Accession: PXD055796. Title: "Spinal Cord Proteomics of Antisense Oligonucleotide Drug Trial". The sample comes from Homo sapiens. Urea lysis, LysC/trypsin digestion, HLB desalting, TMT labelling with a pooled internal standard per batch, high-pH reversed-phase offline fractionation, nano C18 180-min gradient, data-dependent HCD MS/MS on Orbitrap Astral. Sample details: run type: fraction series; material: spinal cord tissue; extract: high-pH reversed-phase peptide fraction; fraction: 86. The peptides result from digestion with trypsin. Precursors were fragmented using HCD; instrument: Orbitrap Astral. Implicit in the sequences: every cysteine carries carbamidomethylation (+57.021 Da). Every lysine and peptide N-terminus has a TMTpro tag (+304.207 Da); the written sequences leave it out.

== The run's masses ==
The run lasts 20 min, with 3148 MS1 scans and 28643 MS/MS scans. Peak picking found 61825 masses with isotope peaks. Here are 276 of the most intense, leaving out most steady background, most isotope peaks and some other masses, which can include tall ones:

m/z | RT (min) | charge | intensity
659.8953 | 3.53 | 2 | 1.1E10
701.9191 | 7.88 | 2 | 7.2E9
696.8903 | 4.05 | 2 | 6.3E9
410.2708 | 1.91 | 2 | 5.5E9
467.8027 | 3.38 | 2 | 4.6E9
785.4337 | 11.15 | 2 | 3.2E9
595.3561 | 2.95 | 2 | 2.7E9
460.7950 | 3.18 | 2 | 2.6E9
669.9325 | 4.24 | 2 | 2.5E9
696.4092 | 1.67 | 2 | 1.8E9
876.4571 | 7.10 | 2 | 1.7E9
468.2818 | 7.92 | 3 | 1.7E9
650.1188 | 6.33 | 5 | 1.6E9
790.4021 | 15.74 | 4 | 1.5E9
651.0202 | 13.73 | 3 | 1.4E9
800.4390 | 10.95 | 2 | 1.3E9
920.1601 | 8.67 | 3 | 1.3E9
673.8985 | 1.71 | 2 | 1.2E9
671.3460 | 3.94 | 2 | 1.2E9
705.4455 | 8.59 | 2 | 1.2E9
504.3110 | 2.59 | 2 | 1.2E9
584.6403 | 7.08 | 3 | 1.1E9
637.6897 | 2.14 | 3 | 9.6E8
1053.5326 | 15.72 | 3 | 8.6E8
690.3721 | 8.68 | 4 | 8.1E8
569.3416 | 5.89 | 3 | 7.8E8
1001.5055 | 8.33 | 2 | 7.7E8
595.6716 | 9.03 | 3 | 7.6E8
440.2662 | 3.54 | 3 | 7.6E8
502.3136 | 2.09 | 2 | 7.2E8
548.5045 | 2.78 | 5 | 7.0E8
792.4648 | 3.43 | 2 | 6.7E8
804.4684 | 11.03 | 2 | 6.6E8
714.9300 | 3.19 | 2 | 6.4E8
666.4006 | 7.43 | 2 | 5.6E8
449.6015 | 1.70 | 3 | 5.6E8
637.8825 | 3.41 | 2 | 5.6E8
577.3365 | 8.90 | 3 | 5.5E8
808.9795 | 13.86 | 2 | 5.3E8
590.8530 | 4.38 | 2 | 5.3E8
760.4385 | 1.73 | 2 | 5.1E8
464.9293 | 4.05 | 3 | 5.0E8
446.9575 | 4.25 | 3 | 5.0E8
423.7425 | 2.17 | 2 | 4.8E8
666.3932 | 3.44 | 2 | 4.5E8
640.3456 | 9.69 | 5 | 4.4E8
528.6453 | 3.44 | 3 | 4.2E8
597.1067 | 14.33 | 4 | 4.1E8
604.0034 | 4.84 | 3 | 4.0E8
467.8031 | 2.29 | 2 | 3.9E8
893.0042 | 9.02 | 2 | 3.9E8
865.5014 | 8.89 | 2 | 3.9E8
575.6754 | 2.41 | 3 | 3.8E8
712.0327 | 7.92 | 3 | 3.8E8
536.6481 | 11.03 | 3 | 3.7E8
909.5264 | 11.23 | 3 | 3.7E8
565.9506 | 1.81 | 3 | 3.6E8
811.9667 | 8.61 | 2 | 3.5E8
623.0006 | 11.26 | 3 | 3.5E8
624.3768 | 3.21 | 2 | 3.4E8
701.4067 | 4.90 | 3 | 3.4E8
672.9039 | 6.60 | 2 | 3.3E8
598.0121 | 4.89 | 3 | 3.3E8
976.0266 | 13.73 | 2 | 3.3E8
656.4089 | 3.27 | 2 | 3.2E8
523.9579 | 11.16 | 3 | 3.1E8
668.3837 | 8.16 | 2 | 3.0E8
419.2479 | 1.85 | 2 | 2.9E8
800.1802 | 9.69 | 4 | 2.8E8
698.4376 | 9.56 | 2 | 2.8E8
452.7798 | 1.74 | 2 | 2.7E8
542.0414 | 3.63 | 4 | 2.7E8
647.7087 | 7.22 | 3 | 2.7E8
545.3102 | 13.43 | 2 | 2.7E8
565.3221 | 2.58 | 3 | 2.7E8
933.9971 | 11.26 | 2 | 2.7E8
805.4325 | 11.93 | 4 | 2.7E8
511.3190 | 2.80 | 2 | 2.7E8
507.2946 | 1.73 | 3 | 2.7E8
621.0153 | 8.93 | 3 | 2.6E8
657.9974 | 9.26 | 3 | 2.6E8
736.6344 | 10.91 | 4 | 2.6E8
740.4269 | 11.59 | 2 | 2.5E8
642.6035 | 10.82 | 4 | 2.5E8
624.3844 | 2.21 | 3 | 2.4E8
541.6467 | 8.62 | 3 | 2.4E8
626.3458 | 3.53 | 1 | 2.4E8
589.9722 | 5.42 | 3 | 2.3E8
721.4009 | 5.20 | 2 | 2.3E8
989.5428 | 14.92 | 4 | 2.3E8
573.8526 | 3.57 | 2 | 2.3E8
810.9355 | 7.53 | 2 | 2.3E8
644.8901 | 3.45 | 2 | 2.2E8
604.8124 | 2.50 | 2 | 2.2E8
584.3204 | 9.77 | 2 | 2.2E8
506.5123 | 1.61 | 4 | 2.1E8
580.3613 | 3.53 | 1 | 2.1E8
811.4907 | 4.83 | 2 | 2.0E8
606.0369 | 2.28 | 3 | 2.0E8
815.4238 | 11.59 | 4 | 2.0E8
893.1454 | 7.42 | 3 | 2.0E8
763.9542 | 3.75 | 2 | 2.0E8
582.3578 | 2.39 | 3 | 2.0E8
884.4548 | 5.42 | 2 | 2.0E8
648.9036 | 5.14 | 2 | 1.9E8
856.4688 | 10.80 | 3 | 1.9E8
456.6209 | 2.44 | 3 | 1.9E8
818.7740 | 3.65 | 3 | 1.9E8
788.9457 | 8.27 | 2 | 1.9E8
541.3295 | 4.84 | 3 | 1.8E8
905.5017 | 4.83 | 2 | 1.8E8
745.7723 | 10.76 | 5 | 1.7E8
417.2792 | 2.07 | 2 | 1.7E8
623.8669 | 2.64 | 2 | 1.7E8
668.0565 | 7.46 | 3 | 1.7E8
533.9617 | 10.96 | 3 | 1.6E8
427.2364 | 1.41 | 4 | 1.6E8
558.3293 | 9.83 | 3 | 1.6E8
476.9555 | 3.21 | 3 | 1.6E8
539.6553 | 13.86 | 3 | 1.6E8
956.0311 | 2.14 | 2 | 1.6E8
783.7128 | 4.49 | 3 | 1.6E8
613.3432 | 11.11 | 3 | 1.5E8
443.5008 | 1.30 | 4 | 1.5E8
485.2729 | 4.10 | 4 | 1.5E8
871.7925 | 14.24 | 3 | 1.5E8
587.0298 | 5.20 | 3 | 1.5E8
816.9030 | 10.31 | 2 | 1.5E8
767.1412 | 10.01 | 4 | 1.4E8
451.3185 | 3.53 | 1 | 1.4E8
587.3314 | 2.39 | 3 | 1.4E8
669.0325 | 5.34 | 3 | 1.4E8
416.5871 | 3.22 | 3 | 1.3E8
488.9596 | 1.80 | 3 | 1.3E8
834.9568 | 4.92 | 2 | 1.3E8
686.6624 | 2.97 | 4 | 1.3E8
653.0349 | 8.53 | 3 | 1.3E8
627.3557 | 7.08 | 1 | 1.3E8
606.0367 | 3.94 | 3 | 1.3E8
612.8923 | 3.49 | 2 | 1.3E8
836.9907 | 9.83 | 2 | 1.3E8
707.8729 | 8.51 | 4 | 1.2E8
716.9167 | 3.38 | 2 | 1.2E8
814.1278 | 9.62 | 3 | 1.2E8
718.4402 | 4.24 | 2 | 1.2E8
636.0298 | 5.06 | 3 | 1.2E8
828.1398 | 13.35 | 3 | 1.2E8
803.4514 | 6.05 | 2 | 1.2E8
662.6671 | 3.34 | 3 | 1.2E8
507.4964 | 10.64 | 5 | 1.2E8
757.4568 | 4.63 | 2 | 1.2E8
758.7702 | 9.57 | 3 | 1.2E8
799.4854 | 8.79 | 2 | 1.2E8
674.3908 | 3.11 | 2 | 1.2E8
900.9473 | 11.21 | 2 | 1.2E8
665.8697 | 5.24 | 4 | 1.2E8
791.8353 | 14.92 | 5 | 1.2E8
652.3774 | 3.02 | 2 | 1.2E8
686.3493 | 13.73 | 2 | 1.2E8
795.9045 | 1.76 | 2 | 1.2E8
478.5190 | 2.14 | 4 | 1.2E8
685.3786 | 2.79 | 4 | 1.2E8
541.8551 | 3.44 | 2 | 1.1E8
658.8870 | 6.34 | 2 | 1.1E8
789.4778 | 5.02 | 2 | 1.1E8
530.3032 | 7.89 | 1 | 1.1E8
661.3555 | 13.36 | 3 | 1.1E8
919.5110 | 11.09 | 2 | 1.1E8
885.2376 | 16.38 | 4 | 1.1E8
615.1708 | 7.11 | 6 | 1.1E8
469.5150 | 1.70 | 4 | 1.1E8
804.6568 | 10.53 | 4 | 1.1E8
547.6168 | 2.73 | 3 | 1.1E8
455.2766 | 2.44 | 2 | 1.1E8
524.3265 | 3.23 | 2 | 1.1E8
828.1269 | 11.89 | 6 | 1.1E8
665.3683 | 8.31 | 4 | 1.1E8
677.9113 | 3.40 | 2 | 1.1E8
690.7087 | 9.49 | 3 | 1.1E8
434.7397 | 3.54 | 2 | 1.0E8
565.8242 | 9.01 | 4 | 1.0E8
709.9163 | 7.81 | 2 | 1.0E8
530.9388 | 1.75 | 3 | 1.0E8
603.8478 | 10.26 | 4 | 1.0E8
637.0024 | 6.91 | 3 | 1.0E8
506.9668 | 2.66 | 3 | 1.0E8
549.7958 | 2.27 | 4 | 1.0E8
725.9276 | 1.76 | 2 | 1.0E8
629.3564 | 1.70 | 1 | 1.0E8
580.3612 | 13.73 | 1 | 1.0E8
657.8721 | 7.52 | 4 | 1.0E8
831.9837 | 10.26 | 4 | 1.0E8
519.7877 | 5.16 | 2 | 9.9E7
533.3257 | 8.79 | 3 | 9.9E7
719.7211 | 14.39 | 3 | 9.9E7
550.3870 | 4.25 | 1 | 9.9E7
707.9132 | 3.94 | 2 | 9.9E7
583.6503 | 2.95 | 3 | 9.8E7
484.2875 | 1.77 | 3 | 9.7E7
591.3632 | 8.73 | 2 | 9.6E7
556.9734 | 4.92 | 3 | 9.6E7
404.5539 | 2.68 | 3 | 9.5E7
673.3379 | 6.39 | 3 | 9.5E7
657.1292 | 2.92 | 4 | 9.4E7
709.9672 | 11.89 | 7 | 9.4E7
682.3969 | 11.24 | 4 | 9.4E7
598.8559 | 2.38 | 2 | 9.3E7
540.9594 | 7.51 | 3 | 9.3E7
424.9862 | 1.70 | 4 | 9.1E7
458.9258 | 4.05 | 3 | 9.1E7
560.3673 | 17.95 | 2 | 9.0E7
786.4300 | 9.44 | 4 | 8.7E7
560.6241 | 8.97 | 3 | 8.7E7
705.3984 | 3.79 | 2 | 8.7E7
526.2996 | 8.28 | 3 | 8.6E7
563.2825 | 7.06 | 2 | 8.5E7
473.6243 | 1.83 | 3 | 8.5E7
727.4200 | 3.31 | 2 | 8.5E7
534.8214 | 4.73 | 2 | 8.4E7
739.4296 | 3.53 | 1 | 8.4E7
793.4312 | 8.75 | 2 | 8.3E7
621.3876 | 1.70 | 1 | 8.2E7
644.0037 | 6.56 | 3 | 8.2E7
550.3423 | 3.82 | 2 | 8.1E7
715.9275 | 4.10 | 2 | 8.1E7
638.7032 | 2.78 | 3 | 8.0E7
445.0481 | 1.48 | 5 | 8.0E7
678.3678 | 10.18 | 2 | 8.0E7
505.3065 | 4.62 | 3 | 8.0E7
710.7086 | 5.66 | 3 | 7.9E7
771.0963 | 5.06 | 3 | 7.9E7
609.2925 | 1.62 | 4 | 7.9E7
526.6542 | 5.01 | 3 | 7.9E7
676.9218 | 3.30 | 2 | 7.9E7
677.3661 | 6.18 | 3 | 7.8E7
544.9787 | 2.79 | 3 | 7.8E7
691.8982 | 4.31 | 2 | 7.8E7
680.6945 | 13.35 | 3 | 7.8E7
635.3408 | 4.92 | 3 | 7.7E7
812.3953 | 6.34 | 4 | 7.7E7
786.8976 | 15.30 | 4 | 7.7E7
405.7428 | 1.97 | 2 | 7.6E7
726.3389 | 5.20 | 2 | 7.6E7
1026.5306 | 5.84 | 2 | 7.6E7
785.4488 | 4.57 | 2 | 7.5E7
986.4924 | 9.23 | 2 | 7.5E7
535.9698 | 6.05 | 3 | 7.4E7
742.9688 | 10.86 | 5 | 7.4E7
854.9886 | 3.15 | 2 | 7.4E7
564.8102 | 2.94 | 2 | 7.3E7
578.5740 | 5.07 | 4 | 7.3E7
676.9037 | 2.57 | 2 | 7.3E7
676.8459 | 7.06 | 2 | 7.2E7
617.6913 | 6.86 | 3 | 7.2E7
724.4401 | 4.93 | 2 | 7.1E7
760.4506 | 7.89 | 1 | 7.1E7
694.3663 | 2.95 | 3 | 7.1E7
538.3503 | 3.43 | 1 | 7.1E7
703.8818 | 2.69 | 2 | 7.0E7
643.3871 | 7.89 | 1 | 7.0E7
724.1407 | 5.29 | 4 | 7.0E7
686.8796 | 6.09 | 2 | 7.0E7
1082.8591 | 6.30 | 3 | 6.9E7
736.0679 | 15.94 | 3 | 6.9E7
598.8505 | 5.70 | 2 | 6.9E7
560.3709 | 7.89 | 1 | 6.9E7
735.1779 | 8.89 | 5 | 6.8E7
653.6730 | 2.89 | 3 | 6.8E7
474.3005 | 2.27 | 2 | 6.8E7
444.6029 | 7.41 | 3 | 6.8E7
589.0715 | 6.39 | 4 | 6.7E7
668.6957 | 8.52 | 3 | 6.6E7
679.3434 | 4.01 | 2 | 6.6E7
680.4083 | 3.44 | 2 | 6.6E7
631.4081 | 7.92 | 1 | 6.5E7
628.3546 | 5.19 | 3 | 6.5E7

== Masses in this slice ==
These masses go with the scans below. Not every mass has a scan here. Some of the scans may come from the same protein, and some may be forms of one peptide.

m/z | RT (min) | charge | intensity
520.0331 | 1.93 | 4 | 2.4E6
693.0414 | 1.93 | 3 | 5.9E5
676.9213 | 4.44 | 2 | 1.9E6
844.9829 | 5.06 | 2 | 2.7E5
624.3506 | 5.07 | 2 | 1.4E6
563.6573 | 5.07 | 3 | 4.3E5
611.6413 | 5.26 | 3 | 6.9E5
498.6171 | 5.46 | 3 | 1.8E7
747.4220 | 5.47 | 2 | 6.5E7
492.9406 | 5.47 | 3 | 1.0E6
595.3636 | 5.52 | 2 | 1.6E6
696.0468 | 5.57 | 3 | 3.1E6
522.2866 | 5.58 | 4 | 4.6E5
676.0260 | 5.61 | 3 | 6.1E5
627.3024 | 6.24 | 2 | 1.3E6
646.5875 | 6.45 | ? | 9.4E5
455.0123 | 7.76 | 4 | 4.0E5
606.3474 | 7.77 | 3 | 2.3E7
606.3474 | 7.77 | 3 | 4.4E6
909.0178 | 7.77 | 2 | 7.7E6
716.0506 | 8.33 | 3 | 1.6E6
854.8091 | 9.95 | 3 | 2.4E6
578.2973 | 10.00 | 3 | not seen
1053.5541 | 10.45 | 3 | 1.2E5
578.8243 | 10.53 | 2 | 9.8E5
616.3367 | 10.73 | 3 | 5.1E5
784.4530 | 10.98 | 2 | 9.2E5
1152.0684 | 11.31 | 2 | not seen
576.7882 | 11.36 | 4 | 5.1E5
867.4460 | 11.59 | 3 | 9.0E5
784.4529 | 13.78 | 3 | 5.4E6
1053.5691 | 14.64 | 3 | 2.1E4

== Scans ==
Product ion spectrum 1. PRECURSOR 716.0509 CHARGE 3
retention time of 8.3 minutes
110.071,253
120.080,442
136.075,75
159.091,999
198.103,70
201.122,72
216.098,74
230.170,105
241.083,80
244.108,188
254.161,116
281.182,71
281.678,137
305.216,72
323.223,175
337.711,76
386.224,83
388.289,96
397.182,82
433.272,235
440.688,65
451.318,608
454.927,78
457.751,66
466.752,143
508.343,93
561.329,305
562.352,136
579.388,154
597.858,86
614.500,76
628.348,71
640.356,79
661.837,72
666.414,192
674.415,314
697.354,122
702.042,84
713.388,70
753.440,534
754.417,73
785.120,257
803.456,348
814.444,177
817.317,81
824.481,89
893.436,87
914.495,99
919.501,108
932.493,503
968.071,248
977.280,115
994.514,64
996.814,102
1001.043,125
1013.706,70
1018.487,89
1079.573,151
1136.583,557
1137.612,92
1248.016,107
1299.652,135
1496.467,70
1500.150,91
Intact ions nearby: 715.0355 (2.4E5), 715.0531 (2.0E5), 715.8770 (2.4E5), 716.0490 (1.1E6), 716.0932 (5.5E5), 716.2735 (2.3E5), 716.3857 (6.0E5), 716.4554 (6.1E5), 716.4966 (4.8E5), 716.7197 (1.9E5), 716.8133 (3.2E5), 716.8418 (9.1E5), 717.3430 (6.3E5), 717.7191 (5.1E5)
Candidate sequences:
  QQLEEFGWASSQK (high, 99%)
Source protein: Dual specificity protein phosphatase 15 (DUSP15, Q9H1R2)
Peak annotations: 120.080 = immonium F; 159.091 = immonium W; 216.098 = internal-SQ; 244.108 = internal-GW; 281.678 = y2-NH3^2; 305.216 = intact tag; 433.272 = b1; 451.318 = y1; 561.329 = b2; 562.352 = y2-NH3; 666.414 = y3; 674.415 = b3; 753.440 = y4; 803.456 = b4; 824.481 = y5; 914.495 = b5-H2O; 932.493 = b5; 1079.573 = b6; 1136.583 = b7

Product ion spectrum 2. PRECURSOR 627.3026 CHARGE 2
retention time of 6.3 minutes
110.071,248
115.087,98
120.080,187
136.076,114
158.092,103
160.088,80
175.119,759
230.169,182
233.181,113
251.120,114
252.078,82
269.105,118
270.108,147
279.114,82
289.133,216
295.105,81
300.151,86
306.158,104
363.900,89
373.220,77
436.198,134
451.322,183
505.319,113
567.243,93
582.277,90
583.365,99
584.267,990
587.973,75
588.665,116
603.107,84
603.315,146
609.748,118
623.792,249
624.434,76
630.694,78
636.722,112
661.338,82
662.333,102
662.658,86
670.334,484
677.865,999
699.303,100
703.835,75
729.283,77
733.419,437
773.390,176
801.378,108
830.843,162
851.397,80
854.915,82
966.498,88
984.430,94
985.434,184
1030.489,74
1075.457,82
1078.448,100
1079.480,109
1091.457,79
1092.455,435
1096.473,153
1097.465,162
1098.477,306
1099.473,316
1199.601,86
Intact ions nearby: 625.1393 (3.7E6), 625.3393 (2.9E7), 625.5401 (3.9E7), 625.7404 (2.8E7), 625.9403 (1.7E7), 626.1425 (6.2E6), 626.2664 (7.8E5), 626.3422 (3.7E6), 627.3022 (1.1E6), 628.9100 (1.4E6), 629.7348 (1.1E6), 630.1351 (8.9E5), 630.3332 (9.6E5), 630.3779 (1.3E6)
Candidate sequences:
  SYDMFMR (high, 98%)
Source protein: Aspartate--tRNA ligase, cytoplasmic (DARS1, P14868)
Peak annotations: 120.080 = immonium F; 136.076 = immonium Y; 158.092 = y1-NH3; 175.119 = y1; 289.133 = y2-NH3; 306.158 = y2; 436.198 = y3-NH3; 567.243 = y4-NH3; 584.267 = y4; 670.334 = b3; 699.303 = y5; 801.378 = b4; 1079.480 = b6

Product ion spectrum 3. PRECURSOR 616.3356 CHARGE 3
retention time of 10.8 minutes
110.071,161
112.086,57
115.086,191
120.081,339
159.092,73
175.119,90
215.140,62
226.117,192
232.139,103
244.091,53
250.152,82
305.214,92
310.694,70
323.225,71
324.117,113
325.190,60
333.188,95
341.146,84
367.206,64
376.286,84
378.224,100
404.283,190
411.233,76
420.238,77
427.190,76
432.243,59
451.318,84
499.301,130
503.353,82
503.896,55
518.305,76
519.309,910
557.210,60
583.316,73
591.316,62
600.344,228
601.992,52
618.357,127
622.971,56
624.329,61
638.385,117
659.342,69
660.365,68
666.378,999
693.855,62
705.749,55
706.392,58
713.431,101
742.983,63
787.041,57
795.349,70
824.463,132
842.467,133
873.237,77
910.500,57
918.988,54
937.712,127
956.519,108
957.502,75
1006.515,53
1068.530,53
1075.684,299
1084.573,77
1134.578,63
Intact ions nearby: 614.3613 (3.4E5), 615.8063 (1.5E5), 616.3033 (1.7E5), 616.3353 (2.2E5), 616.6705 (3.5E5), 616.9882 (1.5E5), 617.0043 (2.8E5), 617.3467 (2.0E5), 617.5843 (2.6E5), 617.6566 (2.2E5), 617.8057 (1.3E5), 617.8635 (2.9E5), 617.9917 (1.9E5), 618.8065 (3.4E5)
Candidate sequences: unknown

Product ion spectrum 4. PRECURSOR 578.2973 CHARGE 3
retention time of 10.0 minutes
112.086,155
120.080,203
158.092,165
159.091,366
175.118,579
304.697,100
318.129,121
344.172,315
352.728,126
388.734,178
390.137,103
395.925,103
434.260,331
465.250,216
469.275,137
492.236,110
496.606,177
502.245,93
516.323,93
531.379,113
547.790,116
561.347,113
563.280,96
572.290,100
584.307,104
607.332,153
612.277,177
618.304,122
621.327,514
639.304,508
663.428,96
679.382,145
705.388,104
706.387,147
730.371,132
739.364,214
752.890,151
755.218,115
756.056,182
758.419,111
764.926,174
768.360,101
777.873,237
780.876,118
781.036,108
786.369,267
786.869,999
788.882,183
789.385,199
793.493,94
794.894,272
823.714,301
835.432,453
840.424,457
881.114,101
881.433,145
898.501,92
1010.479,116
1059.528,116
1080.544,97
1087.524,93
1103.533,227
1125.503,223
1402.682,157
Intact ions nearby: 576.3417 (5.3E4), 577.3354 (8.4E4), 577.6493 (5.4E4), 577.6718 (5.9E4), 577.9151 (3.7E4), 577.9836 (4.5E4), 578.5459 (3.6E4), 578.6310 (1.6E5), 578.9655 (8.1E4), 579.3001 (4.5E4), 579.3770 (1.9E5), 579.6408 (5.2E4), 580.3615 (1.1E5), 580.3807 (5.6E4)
Candidate sequences:
  FRDEIEFMWR (high, 99%)
Source protein: Regulator of microtubule dynamics protein 2 (RMDN2, Q96LZ7)
Peak annotations: 112.086 = immonium R-NH3; 120.080 = immonium F; 158.092 = y1-NH3; 159.091 = immonium W; 175.118 = y1; 304.697 = b2^2; 344.172 = y2-NH3; 492.236 = y3; 547.790 = b6^2; 572.290 = prec-H2O^3; 621.327 = b7^2; 639.304 = y4; 705.388 = b3-H2O; 706.387 = b3-NH3; 768.360 = y5; 835.432 = b4-NH3; 881.433 = y6; 1010.479 = y7; 1125.503 = y8

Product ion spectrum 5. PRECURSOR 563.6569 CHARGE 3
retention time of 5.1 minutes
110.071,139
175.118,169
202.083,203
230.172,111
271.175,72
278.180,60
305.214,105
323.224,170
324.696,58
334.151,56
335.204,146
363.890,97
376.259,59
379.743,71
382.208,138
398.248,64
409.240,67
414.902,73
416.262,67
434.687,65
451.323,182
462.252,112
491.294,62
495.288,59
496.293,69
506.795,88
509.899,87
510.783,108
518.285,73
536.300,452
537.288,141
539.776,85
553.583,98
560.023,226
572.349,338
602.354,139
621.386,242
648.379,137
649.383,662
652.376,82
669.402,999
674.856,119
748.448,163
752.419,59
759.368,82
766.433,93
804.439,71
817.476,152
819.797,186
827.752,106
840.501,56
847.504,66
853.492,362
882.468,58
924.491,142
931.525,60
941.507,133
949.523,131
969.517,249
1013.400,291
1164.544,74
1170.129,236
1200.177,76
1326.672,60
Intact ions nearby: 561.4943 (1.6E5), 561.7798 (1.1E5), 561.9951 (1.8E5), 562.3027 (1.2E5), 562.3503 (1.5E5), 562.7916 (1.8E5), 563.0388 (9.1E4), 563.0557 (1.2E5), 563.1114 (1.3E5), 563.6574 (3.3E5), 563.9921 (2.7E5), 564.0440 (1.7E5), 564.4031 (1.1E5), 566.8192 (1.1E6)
Candidate sequences:
  SSGLVSNAPGVQIR (high, 99%)
Source protein: Phosphatidylcholine-sterol acyltransferase (LCAT, P04180)
Peak annotations: 175.118 = y1; 202.083 = internal-SN; 271.175 = y2-NH3; 305.214 = intact tag; 335.204 = y6^2; 382.208 = internal-PGVQ; 398.248 = y3-H2O; 416.262 = y3; 462.252 = y9-H2O^2; 495.288 = internal-PGVQI; 518.285 = b3-H2O; 536.300 = b3; 572.349 = y5; 621.386 = a4; 649.383 = b4; 652.376 = y6-NH3; 669.402 = y6; 748.448 = b5; 817.476 = b6-H2O; 924.491 = y9-NH3; 941.507 = y9; 949.523 = b7

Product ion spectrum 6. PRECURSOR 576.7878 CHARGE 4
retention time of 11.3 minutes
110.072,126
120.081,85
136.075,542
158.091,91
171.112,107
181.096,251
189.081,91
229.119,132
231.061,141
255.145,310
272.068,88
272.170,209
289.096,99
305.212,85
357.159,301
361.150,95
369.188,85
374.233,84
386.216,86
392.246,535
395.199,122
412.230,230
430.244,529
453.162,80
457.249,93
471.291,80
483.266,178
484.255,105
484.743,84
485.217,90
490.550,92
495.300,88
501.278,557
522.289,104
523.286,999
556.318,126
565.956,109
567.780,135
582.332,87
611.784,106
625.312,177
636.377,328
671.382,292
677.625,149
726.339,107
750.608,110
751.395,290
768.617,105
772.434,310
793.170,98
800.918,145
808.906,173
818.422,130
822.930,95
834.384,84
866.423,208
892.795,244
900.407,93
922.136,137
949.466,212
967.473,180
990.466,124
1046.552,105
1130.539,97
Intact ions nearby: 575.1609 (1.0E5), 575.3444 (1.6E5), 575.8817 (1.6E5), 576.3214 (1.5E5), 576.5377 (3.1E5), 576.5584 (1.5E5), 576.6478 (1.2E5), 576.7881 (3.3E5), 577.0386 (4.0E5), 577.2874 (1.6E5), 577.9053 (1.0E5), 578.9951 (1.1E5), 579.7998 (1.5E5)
Candidate sequences:
  SMIDDTYQCLTAVAGTPR at M+1 (high, 99%)
Source protein: Neurochondrin (NCDN, Q9UBB6)
Peak annotations: 136.075 = immonium Y; 158.091 = y1-NH3; 171.112 = internal-AV; 229.119 = internal-ID; 231.061 = internal-DD; 255.145 = y2-NH3; 272.170 = y2; 289.096 = internal-QC; 305.212 = intact tag; 392.246 = b1; 412.230 = y4-H2O; 430.244 = y4; 483.266 = y5-H2O; 484.255 = y5-NH3; 495.300 = a2; 501.278 = y5; 523.286 = b2; 582.332 = y6-H2O; 636.377 = b3; 671.382 = y7; 751.395 = b4; 772.434 = y8; 834.384 = y15^2; 866.423 = b5; 949.466 = b6-H2O; 967.473 = b6; 1130.539 = b7

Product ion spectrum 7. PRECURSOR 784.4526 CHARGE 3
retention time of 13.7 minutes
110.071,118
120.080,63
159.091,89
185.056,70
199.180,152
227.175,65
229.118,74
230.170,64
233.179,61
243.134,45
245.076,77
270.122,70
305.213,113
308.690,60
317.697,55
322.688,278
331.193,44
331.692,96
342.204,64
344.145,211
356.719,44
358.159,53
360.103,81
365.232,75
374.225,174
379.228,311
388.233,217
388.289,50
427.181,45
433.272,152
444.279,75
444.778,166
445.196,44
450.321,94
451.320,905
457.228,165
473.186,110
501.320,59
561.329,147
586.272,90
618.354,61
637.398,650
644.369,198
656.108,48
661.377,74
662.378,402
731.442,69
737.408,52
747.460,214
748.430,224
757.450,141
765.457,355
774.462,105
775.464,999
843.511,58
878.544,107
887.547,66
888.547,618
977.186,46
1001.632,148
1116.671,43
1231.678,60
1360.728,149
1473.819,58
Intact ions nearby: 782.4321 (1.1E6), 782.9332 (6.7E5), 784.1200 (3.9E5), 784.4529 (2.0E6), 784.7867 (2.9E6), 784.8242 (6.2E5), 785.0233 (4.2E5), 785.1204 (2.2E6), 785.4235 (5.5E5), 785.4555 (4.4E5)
Candidate sequences:
  QQTIILDDELIQWK (high, 99%)
Source protein: Signal transducer and activator of transcription 5A (STAT5A, P42229) (or a close relative)
Peak annotations: 159.091 = immonium W; 199.180 = internal-II-CO; 227.175 = internal-II; 229.118 = internal-LD; 243.134 = internal-EL; 245.076 = internal-DE; 305.213 = intact tag; 342.204 = internal-ILD; 344.145 = internal-LDD; 358.159 = internal-DEL; 360.103 = internal-DDE; 433.272 = b1; 451.320 = y1; 457.228 = internal-ILDD; 473.186 = internal-LDDE; 561.329 = b2; 618.354 = y7^2; 637.398 = y2; 644.369 = b3-H2O; 662.378 = b3; 748.430 = y3-NH3; 757.450 = b4-H2O; 765.457 = y3; 775.464 = b4; 878.544 = y4; 888.547 = b5; 1001.632 = b6; 1116.671 = b7; 1231.678 = b8; 1360.728 = b9; 1473.819 = b10

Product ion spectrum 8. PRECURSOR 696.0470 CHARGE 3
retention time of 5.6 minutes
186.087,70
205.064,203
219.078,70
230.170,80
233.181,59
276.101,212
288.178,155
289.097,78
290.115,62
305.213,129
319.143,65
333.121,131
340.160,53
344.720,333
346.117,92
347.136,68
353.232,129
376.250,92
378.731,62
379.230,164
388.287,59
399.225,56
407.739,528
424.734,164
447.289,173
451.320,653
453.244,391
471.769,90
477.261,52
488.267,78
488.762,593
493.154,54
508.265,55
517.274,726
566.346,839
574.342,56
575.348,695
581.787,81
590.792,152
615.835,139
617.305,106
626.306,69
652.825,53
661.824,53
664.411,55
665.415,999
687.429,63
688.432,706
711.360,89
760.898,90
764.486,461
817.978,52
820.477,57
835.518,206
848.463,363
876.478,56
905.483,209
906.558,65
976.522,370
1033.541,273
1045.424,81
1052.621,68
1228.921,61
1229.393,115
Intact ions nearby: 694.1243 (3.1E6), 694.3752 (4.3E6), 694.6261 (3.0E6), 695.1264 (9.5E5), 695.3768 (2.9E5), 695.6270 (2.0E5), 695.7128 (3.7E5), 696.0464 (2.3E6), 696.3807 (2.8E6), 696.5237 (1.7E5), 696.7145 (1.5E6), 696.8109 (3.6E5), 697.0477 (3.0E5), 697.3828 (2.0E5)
Candidate sequences:
  AAQLCGAGM[Oxidation]AAVVDK (high, 99%)
Source protein: Hexokinase-1 (HK1, P19367)
Peak annotations: 186.087 = internal-GAG; 205.064 = internal-GM[Oxidation]; 219.078 = internal-M[Oxidation]A; 276.101 = internal-AGM[Oxidation]; 289.097 = internal-CGA; 290.115 = internal-M[Oxidation]AA; 305.213 = intact tag; 333.121 = internal-GAGM[Oxidation]; 346.117 = internal-CGAG; 347.136 = internal-AGM[Oxidation]A; 376.250 = b1; 447.289 = b2; 451.320 = y1; 566.346 = y2; 575.348 = b3; 665.415 = y3; 688.432 = b4; 764.486 = y4; 835.518 = y5; 848.463 = b5; 905.483 = b6; 906.558 = y6; 976.522 = b7; 1033.541 = b8

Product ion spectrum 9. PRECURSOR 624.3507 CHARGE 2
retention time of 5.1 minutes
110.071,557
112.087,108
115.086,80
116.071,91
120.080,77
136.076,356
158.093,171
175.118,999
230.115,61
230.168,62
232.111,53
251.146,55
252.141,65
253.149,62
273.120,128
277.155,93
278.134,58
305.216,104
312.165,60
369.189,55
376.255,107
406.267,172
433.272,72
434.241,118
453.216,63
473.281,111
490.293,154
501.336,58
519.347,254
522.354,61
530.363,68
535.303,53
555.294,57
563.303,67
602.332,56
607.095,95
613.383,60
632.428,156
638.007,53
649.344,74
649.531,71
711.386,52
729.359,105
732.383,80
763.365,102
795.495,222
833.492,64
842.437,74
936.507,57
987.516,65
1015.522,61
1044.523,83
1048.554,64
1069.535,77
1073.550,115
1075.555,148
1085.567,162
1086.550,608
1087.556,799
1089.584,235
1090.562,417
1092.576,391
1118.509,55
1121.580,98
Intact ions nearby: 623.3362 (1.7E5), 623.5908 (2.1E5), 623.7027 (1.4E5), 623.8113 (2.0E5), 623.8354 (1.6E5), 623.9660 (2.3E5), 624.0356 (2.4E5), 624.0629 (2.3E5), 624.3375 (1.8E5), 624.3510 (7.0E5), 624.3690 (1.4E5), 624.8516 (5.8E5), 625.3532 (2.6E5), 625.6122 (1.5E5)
Candidate sequences:
  TILYYDR (fairly high, 95%)
Source protein: Isoform A of Ketohexokinase (KHK, P50053-2)
Peak annotations: 112.087 = immonium R-NH3; 136.076 = immonium Y; 158.093 = y1-NH3; 175.118 = y1; 273.120 = y2-NH3; 305.216 = intact tag; 406.267 = b1; 453.216 = y3; 501.336 = b2-H2O; 519.347 = b2; 632.428 = b3; 729.359 = y5; 795.495 = b4; 842.437 = y6

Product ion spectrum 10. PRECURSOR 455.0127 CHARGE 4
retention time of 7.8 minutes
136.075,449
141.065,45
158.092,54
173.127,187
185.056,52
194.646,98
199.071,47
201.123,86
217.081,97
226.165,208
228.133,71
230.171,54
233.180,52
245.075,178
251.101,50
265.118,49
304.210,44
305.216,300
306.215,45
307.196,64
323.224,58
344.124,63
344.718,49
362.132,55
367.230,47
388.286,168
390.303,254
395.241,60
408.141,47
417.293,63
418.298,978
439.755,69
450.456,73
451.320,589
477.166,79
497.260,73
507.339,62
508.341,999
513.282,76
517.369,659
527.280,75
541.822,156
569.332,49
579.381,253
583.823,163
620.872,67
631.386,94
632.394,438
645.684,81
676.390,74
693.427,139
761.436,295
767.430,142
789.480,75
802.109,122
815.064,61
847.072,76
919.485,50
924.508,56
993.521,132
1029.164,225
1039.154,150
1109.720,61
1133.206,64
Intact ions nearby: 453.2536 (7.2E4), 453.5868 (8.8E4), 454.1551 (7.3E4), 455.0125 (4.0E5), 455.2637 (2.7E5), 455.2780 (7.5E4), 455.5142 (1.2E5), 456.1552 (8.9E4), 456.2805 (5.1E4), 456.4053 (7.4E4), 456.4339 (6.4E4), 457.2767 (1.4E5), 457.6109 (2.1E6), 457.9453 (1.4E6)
Candidate sequences:
  LVDEYSLNAGK (high, 99%)
Source protein: Hexokinase-1 (HK1, P19367)
Peak annotations: 136.075 = immonium Y; 173.127 = internal-SL-CO; 201.123 = internal-SL; 217.081 = internal-DE-CO; 226.165 = y1^2; 228.133 = internal-LN; 245.075 = internal-DE; 251.101 = internal-YS; 305.216 = intact tag; 390.303 = a1; 395.241 = y5-NH3^2; 408.141 = internal-DEY; 418.298 = b1; 451.320 = y1; 508.341 = y2; 517.369 = b2; 579.381 = y3; 632.394 = b3; 676.390 = y4-NH3; 693.427 = y4; 761.436 = b4; 789.480 = y5-NH3; 924.508 = b5; 993.521 = b6-H2O

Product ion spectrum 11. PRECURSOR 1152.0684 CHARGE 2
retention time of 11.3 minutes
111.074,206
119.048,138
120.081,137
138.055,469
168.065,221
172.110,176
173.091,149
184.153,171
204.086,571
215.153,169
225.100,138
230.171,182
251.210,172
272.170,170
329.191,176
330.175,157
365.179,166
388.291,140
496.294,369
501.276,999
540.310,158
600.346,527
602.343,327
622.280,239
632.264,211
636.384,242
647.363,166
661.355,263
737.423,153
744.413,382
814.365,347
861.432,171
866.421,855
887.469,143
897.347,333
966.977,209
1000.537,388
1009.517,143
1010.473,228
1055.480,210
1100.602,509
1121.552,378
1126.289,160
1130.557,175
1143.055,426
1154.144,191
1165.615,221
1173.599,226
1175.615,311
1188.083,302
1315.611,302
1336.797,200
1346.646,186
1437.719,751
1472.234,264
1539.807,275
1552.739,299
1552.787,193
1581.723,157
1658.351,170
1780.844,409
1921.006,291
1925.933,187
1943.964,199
Candidate sequences:
  SMIDDTYQCLTAVAGTPR (fairly high, 90%)
Source protein: Neurochondrin (NCDN, Q9UBB6)
Peak annotations: 272.170 = y2; 501.276 = y5; 600.346 = y6; 866.421 = b5; 1143.055 = prec-H2O^2; 1173.599 = y11; 1437.719 = y13; 1552.739 = y14; 1780.844 = y16

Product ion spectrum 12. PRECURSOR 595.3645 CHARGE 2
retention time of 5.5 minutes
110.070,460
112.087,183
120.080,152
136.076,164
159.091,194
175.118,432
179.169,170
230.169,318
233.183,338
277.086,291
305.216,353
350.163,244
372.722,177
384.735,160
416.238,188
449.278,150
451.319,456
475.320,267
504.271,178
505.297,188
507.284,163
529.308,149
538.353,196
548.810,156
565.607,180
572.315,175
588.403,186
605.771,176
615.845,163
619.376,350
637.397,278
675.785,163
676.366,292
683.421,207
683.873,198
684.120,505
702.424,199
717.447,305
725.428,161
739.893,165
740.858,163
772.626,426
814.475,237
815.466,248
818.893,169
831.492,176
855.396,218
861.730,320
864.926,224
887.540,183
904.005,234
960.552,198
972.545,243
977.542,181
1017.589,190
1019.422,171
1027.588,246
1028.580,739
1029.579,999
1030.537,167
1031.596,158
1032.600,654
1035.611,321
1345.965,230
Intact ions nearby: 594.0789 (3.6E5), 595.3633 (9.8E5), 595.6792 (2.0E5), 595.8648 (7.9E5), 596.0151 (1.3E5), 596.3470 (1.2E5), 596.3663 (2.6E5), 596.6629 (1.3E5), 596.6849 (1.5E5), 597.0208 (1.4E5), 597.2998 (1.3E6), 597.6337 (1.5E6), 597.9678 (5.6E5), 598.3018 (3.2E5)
Candidate sequences:
  AVLENALR (medium, 80%)
Source protein: Ubiquitin recognition factor in ER-associated degradation protein 1 (UFD1, Q92890), if the peptide is right
Peak annotations: 112.087 = immonium R-NH3; 175.118 = y1; 305.216 = intact tag; 475.320 = b2; 588.403 = b3; 717.447 = b4; 814.475 = y7; 831.492 = b5

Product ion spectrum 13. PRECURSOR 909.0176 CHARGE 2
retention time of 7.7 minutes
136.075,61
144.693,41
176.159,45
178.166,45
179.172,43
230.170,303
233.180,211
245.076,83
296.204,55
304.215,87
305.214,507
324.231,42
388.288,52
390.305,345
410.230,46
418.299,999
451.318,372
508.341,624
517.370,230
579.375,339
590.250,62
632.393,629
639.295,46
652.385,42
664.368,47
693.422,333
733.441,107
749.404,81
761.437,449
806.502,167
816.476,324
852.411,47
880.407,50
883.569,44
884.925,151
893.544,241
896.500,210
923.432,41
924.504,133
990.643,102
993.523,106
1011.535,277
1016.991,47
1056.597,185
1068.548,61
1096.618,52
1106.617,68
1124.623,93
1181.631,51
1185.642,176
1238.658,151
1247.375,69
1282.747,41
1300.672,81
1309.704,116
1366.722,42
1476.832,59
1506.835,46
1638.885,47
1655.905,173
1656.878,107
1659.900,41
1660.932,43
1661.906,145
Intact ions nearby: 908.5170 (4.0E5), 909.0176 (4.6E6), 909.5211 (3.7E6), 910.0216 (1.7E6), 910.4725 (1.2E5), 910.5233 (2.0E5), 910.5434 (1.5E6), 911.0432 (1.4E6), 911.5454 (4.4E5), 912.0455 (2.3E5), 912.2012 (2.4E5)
The same neutral mass as scan 10, at another charge and at about the same time. Shared peaks include scan 10's b2, b3, b4, b5, y1, y2, y3 and y4.
Candidate sequences:
  LVDEYSLNAGK (high, 99%)
Source protein: Hexokinase-1 (HK1, P19367)
Peak annotations: 136.075 = immonium Y; 245.076 = internal-DE; 305.214 = intact tag; 390.305 = a1; 418.299 = b1; 451.318 = y1; 508.341 = y2; 517.370 = b2; 579.375 = y3; 632.393 = b3; 693.422 = y4; 733.441 = a4; 761.437 = b4; 806.502 = y5; 893.544 = y6; 896.500 = a5; 924.504 = b5; 993.523 = b6-H2O; 1011.535 = b6; 1056.597 = y7; 1096.618 = a7; 1106.617 = b7-H2O; 1124.623 = b7; 1185.642 = y8; 1238.658 = b8; 1300.672 = y9; 1309.704 = b9; 1366.722 = b10

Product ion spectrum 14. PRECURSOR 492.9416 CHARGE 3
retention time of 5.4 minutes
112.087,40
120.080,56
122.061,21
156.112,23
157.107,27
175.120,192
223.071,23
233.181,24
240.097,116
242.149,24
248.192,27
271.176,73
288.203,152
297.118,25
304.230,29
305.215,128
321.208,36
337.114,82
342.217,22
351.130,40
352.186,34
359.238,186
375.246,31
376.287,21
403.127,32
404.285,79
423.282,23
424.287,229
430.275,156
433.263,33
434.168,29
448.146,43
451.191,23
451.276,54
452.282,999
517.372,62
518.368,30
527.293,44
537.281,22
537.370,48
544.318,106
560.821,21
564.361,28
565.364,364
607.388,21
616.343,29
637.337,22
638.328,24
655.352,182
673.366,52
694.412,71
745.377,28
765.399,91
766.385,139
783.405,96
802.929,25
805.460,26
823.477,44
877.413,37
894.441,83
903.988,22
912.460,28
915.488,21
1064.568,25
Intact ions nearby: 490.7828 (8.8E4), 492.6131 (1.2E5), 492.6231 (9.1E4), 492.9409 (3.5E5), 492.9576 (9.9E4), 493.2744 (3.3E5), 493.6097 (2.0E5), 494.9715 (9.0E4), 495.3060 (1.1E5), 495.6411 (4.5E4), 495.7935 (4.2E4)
Candidate sequences:
  FLEQQ[Ammonia-loss]NAALR (medium, 70%)
  FLEQQN[Ammonia-loss]AALR (very low, 5%)
Source protein: Peripherin (PRPH, P41219), if the peptide is right
Peak annotations (first sequence): 112.087 = immonium R-NH3; 120.080 = immonium F; 157.107 = y1-H2O; 175.120 = y1; 240.097 = internal-QQ[Ammonia-loss]; 271.176 = y2-NH3; 288.203 = y2; 297.118 = internal-Q[Ammonia-loss]NA; 305.215 = intact tag; 342.217 = y3-NH3; 359.238 = y3; 424.287 = a1; 430.275 = y4; 452.282 = b1; 527.293 = y5-NH3; 537.370 = a2; 544.318 = y5; 565.364 = b2; 638.328 = y6-NH3; 655.352 = y6; 694.412 = b3; 766.385 = y7-NH3; 783.405 = y7; 894.441 = y8-H2O; 912.460 = y8; 915.488 = b5-H2O

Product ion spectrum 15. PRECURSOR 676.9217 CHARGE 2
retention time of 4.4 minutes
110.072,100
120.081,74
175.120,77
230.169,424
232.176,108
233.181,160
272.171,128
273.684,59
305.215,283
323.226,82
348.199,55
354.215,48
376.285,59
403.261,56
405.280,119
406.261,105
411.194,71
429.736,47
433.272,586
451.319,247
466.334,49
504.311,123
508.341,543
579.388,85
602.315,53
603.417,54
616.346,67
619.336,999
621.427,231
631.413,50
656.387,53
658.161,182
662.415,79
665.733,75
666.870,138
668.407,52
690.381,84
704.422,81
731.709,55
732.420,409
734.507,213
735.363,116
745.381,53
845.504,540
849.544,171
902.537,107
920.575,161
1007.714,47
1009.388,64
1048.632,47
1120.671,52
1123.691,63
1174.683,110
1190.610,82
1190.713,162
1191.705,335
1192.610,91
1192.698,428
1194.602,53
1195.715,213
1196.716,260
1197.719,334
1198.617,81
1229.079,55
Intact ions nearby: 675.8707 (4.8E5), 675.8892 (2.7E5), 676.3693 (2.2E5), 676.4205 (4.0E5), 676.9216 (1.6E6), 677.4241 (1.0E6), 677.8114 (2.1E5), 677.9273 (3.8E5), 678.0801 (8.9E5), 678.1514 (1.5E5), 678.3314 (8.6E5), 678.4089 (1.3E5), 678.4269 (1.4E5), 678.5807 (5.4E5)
Candidate sequences:
  QADIIGK (high, 99%)
Source protein: Glycerol-3-phosphate phosphatase (PGP, A6NDG6)
Peak annotations: 305.215 = intact tag; 405.280 = a1; 433.272 = b1; 451.319 = y1; 504.311 = b2; 508.341 = y2; 602.315 = b3-NH3; 603.417 = y3-H2O; 619.336 = b3; 621.427 = y3; 668.407 = prec-NH3^2; 704.422 = a4; 732.420 = b4; 734.507 = y4; 845.504 = b5; 849.544 = y5; 902.537 = b6; 920.575 = y6

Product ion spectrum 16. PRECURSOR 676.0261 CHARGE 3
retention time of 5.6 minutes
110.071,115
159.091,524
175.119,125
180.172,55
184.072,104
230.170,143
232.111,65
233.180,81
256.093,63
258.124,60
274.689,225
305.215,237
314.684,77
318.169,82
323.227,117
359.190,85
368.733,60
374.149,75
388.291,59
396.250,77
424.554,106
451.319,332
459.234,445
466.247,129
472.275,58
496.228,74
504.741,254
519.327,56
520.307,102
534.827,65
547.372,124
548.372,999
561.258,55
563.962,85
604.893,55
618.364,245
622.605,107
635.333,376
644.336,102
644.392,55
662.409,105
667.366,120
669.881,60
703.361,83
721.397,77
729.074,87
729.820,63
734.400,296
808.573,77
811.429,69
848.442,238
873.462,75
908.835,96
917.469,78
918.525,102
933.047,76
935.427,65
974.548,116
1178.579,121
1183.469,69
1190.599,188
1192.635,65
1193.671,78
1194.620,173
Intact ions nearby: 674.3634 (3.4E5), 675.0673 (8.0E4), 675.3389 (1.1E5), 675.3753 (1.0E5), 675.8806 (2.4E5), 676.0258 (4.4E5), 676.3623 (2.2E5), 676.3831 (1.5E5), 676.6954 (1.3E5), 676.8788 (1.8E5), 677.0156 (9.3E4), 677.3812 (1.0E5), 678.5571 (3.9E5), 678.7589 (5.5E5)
Candidate sequences:
  SQDVNCVAWNPK (high, 99%)
Source protein: Probable cytosolic iron-sulfur protein assembly protein CIAO1 (CIAO1, O76071)
Peak annotations: 159.091 = immonium W; 274.689 = y2^2; 305.215 = intact tag; 374.149 = internal-VNC; 451.319 = y1; 520.307 = b2; 548.372 = y2; 635.333 = b3; 662.409 = y3; 734.400 = b4; 848.442 = b5; 1178.579 = b8

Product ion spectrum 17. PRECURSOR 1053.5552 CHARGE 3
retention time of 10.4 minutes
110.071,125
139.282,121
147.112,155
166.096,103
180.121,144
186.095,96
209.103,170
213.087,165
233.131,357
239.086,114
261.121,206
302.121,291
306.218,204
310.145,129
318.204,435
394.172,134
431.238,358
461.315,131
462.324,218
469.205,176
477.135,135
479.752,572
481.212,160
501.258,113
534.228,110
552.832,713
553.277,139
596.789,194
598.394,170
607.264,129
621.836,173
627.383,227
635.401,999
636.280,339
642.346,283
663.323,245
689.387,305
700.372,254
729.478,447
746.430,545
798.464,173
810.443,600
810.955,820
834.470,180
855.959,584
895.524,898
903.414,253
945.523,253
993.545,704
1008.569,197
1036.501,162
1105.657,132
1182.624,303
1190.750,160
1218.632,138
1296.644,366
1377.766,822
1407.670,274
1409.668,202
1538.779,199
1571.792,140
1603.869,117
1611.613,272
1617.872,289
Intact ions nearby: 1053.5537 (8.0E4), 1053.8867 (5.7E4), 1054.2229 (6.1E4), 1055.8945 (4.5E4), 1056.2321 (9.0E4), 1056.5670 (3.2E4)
Candidate sequences:
  RPVAVYNLCLELEDGDNPYPSK at M+1 (fairly high, 90%)
Source protein: Rho GTPase-activating protein 10 (ARHGAP10, A1A4S6)
Peak annotations: 318.204 = y3^2; 461.315 = b1; 552.832 = b7^2; 635.401 = y3; 689.387 = b9^2; 798.464 = y4; 810.443 = b11^2; 895.524 = y5; 1296.644 = y9; 1377.766 = b9; 1407.670 = y10-H2O; 1538.779 = y11

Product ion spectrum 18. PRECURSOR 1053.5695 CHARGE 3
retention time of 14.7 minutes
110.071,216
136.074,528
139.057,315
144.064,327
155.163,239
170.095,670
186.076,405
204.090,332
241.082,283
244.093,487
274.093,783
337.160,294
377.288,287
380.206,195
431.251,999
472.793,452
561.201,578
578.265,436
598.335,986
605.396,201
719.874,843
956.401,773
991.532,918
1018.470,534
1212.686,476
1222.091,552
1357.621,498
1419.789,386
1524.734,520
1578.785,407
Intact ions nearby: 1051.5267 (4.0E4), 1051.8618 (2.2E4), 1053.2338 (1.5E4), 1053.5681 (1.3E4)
Candidate sequences: not identified

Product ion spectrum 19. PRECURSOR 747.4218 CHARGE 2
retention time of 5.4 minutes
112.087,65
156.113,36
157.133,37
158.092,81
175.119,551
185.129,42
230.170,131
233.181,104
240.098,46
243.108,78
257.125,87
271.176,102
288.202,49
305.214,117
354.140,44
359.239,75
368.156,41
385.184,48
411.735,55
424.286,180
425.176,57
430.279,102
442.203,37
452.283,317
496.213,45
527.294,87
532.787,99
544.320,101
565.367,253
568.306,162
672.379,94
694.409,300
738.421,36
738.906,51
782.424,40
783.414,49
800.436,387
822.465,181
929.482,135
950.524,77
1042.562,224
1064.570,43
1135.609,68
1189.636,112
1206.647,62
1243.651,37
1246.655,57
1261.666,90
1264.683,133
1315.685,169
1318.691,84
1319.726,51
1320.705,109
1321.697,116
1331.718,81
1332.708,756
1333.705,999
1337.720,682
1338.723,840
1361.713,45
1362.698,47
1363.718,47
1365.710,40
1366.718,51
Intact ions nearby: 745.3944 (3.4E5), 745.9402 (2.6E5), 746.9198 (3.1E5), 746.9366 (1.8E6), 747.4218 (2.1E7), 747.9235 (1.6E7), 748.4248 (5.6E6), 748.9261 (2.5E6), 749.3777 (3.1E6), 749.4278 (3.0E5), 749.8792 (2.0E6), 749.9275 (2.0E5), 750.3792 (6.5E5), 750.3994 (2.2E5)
Candidate sequences:
  FLEQQNAALR (high, 99%)
Source protein: Peripherin (PRPH, P41219)
Peak annotations: 112.087 = immonium R-NH3; 158.092 = y1-NH3; 175.119 = y1; 257.125 = internal-NAA; 271.176 = y2-NH3; 288.202 = y2; 305.214 = intact tag; 359.239 = y3; 385.184 = internal-QNAA; 424.286 = a1; 430.279 = y4; 442.203 = internal-QQNA; 452.283 = b1; 527.294 = y5-NH3; 544.320 = y5; 565.367 = b2; 672.379 = y6; 694.409 = b3; 738.421 = prec-H2O^2; 738.906 = prec-NH3^2; 783.414 = y7-NH3; 800.436 = y7; 822.465 = b4; 929.482 = y8; 950.524 = b5; 1042.562 = y9; 1064.570 = b6; 1135.609 = b7; 1206.647 = b8; 1319.726 = b9

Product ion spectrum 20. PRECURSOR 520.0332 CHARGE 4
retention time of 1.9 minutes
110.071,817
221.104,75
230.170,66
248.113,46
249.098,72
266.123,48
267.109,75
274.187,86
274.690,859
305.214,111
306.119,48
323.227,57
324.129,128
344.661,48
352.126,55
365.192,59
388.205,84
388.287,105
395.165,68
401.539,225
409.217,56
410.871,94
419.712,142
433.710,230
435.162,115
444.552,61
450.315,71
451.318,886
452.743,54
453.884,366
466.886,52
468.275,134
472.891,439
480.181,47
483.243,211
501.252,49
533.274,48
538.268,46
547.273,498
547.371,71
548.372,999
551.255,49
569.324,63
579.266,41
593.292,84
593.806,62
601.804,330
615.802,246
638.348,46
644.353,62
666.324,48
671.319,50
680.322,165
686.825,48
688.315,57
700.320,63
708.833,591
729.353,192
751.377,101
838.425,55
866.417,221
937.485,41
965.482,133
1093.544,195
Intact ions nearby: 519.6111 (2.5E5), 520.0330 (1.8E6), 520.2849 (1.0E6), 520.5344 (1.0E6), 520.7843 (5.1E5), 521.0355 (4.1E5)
Candidate sequences:
  YTCHVQHEGLPK (high, 99%)
Source protein: HLA class I histocompatibility antigen, A alpha chain (HLA-A, P04439) (or a close relative)
Peak annotations: 110.071 = immonium H; 249.098 = internal-HE-H2O; 266.123 = internal-QH; 267.109 = internal-HE; 274.690 = y2^2; 305.214 = intact tag; 306.119 = internal-HEG-H2O; 324.129 = internal-HEG; 365.192 = internal-HVQ; 395.165 = internal-QHE; 410.871 = b7^3; 433.710 = b4^2; 451.318 = y1; 453.884 = b8^3; 468.275 = b1; 472.891 = b9^3; 483.243 = b5^2; 538.268 = b6-H2O^2; 547.273 = b6^2; 548.372 = y2; 569.324 = b2; 615.802 = b7^2; 671.319 = b8-H2O^2; 680.322 = b8^2; 700.320 = b9-NH3^2; 708.833 = b9^2; 729.353 = b3; 866.417 = b4; 937.485 = a5; 965.482 = b5; 1093.544 = b6

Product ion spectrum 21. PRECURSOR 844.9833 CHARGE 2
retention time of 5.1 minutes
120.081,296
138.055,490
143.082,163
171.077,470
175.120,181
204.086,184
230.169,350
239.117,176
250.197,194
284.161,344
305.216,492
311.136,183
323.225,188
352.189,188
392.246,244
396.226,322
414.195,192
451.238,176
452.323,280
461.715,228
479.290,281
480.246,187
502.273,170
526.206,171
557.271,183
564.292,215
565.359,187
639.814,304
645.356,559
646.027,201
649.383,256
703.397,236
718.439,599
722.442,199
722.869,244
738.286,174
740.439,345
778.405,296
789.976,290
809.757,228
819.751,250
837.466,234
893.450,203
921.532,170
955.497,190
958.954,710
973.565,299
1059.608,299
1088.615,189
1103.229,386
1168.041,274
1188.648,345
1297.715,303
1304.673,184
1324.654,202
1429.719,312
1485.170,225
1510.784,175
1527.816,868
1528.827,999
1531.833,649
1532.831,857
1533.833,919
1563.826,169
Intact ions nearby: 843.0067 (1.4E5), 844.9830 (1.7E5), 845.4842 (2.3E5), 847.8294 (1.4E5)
Candidate sequences:
  SSGLVSNAPGVQIR (fairly high, 90%)
Source protein: Phosphatidylcholine-sterol acyltransferase (LCAT, P04180)
Peak annotations: 175.120 = y1; 305.216 = intact tag; 392.246 = b1; 649.383 = b4; 740.439 = y7; 837.466 = y8-NH3; 1297.715 = y13

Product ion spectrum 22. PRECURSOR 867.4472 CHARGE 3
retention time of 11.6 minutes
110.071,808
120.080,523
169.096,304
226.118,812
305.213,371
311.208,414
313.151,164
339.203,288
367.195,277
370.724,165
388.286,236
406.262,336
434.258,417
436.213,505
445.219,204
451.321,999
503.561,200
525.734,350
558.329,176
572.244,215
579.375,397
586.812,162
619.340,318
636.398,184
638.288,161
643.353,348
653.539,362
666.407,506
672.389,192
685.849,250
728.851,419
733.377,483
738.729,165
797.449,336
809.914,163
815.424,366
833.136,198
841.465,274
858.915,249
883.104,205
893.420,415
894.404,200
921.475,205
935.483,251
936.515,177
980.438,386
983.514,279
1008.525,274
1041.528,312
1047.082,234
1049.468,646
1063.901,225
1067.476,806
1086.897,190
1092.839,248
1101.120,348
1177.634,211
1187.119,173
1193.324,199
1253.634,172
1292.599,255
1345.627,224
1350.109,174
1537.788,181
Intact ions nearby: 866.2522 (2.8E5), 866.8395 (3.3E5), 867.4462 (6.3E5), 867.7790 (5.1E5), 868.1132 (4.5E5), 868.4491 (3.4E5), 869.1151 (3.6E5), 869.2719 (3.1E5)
Candidate sequences:
  EANNCSSPAGILVDAMSQK (high, 99%)
Source protein: Signal transducer and activator of transcription 5A (STAT5A, P42229)
Peak annotations: 226.118 = internal-PAG; 305.213 = intact tag; 313.151 = internal-SPAG; 339.203 = internal-PAGI; 406.262 = a1; 434.258 = b1; 451.321 = y1; 579.375 = y2; 619.340 = b3; 666.407 = y3; 733.377 = b4; 797.449 = y4; 893.420 = b5; 980.438 = b6; 983.514 = y6; 1049.468 = b7-H2O; 1067.476 = b7; 1177.634 = y8-H2O; 1292.599 = b10

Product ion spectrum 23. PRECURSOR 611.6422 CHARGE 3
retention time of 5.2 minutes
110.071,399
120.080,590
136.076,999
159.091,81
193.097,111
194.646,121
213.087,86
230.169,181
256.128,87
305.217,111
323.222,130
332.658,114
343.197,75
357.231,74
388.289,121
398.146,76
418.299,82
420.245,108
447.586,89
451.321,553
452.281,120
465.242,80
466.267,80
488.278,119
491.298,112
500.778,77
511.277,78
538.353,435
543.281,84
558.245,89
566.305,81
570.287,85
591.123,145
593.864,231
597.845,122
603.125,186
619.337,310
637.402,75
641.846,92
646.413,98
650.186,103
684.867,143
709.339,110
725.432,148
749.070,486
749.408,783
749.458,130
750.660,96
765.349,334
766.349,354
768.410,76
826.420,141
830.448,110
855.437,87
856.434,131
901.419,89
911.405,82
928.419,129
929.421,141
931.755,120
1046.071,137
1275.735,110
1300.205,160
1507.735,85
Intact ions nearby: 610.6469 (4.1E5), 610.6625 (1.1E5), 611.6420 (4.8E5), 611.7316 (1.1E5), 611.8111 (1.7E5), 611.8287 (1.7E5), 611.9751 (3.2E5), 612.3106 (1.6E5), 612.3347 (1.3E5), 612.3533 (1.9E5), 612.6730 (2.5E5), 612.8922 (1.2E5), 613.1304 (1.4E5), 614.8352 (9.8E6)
Candidate sequences:
  CQDGYYGFSK (high, 98%)
Source protein: Multiple epidermal growth factor-like domains protein 9 (MEGF9, Q9H1U4)
Peak annotations: 120.080 = immonium F; 136.076 = immonium Y; 305.217 = intact tag; 451.321 = y1; 465.242 = b1; 538.353 = y2; 765.349 = b4; 911.405 = b5-NH3; 928.419 = b5; 929.421 = b5 M+1

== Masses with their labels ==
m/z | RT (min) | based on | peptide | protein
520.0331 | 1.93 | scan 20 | YTCHVQHEGLPK | HLA-A (or a close relative)
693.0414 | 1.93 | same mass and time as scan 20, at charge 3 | YTCHVQHEGLPK | HLA-A (or a close relative)
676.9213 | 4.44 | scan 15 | QADIIGK | PGP
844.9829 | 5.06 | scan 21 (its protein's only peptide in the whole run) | SSGLVSNAPGVQIR | LCAT (rests on one peptide)
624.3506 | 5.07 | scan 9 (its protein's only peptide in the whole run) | TILYYDR | KHK (rests on one peptide)
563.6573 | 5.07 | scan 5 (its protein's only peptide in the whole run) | SSGLVSNAPGVQIR | LCAT (rests on one peptide)
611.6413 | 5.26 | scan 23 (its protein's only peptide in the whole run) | CQDGYYGFSK | MEGF9 (rests on one peptide)
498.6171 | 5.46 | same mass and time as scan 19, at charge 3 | FLEQQNAALR | PRPH
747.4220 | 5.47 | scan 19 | FLEQQNAALR | PRPH
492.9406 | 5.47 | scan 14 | FLEQQ[Ammonia-loss]NAALR (uncertain) | PRPH, if the peptide is right
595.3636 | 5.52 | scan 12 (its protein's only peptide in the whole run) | AVLENALR (uncertain) | UFD1, if the peptide is right (rests on one peptide)
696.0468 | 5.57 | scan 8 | AAQLCGAGM[Oxidation]AAVVDK | HK1
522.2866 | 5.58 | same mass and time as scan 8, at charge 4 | AAQLCGAGM[Oxidation]AAVVDK | HK1
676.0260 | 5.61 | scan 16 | SQDVNCVAWNPK | CIAO1
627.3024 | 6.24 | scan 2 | SYDMFMR | DARS1
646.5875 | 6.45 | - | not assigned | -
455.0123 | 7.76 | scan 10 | LVDEYSLNAGK | HK1
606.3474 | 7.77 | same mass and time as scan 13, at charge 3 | LVDEYSLNAGK | HK1
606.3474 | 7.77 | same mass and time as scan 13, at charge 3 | LVDEYSLNAGK | HK1
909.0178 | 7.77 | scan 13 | LVDEYSLNAGK | HK1
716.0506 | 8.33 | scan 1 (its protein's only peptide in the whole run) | QQLEEFGWASSQK | DUSP15 (rests on one peptide)
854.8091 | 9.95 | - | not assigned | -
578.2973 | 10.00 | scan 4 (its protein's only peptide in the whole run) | FRDEIEFMWR | RMDN2 (rests on one peptide)
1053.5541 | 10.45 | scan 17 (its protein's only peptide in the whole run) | RPVAVYNLCLELEDGDNPYPSK at M+1 | ARHGAP10 (rests on one peptide)
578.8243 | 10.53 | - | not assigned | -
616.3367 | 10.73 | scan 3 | not assigned | -
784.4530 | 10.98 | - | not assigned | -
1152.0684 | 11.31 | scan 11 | SMIDDTYQCLTAVAGTPR | NCDN
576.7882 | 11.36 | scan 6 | SMIDDTYQCLTAVAGTPR at M+1 | NCDN
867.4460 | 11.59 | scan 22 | EANNCSSPAGILVDAMSQK | STAT5A
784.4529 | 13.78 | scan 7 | QQTIILDDELIQWK | STAT5A (or a close relative)
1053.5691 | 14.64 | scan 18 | not assigned | -

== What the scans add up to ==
- Scans 7 and 22: 2 peptides of Signal transducer and activator of transcription 5A (STAT5A, P42229). These scans cover residues 122-140 and 243-256 of its 794 residues. 1 of the peptides could also come from a close relative.
- Scans 8, 10 and 13: 2 peptides of Hexokinase-1 (HK1, P19367). These scans cover residues 728-738 and 830-844 of its 917 residues.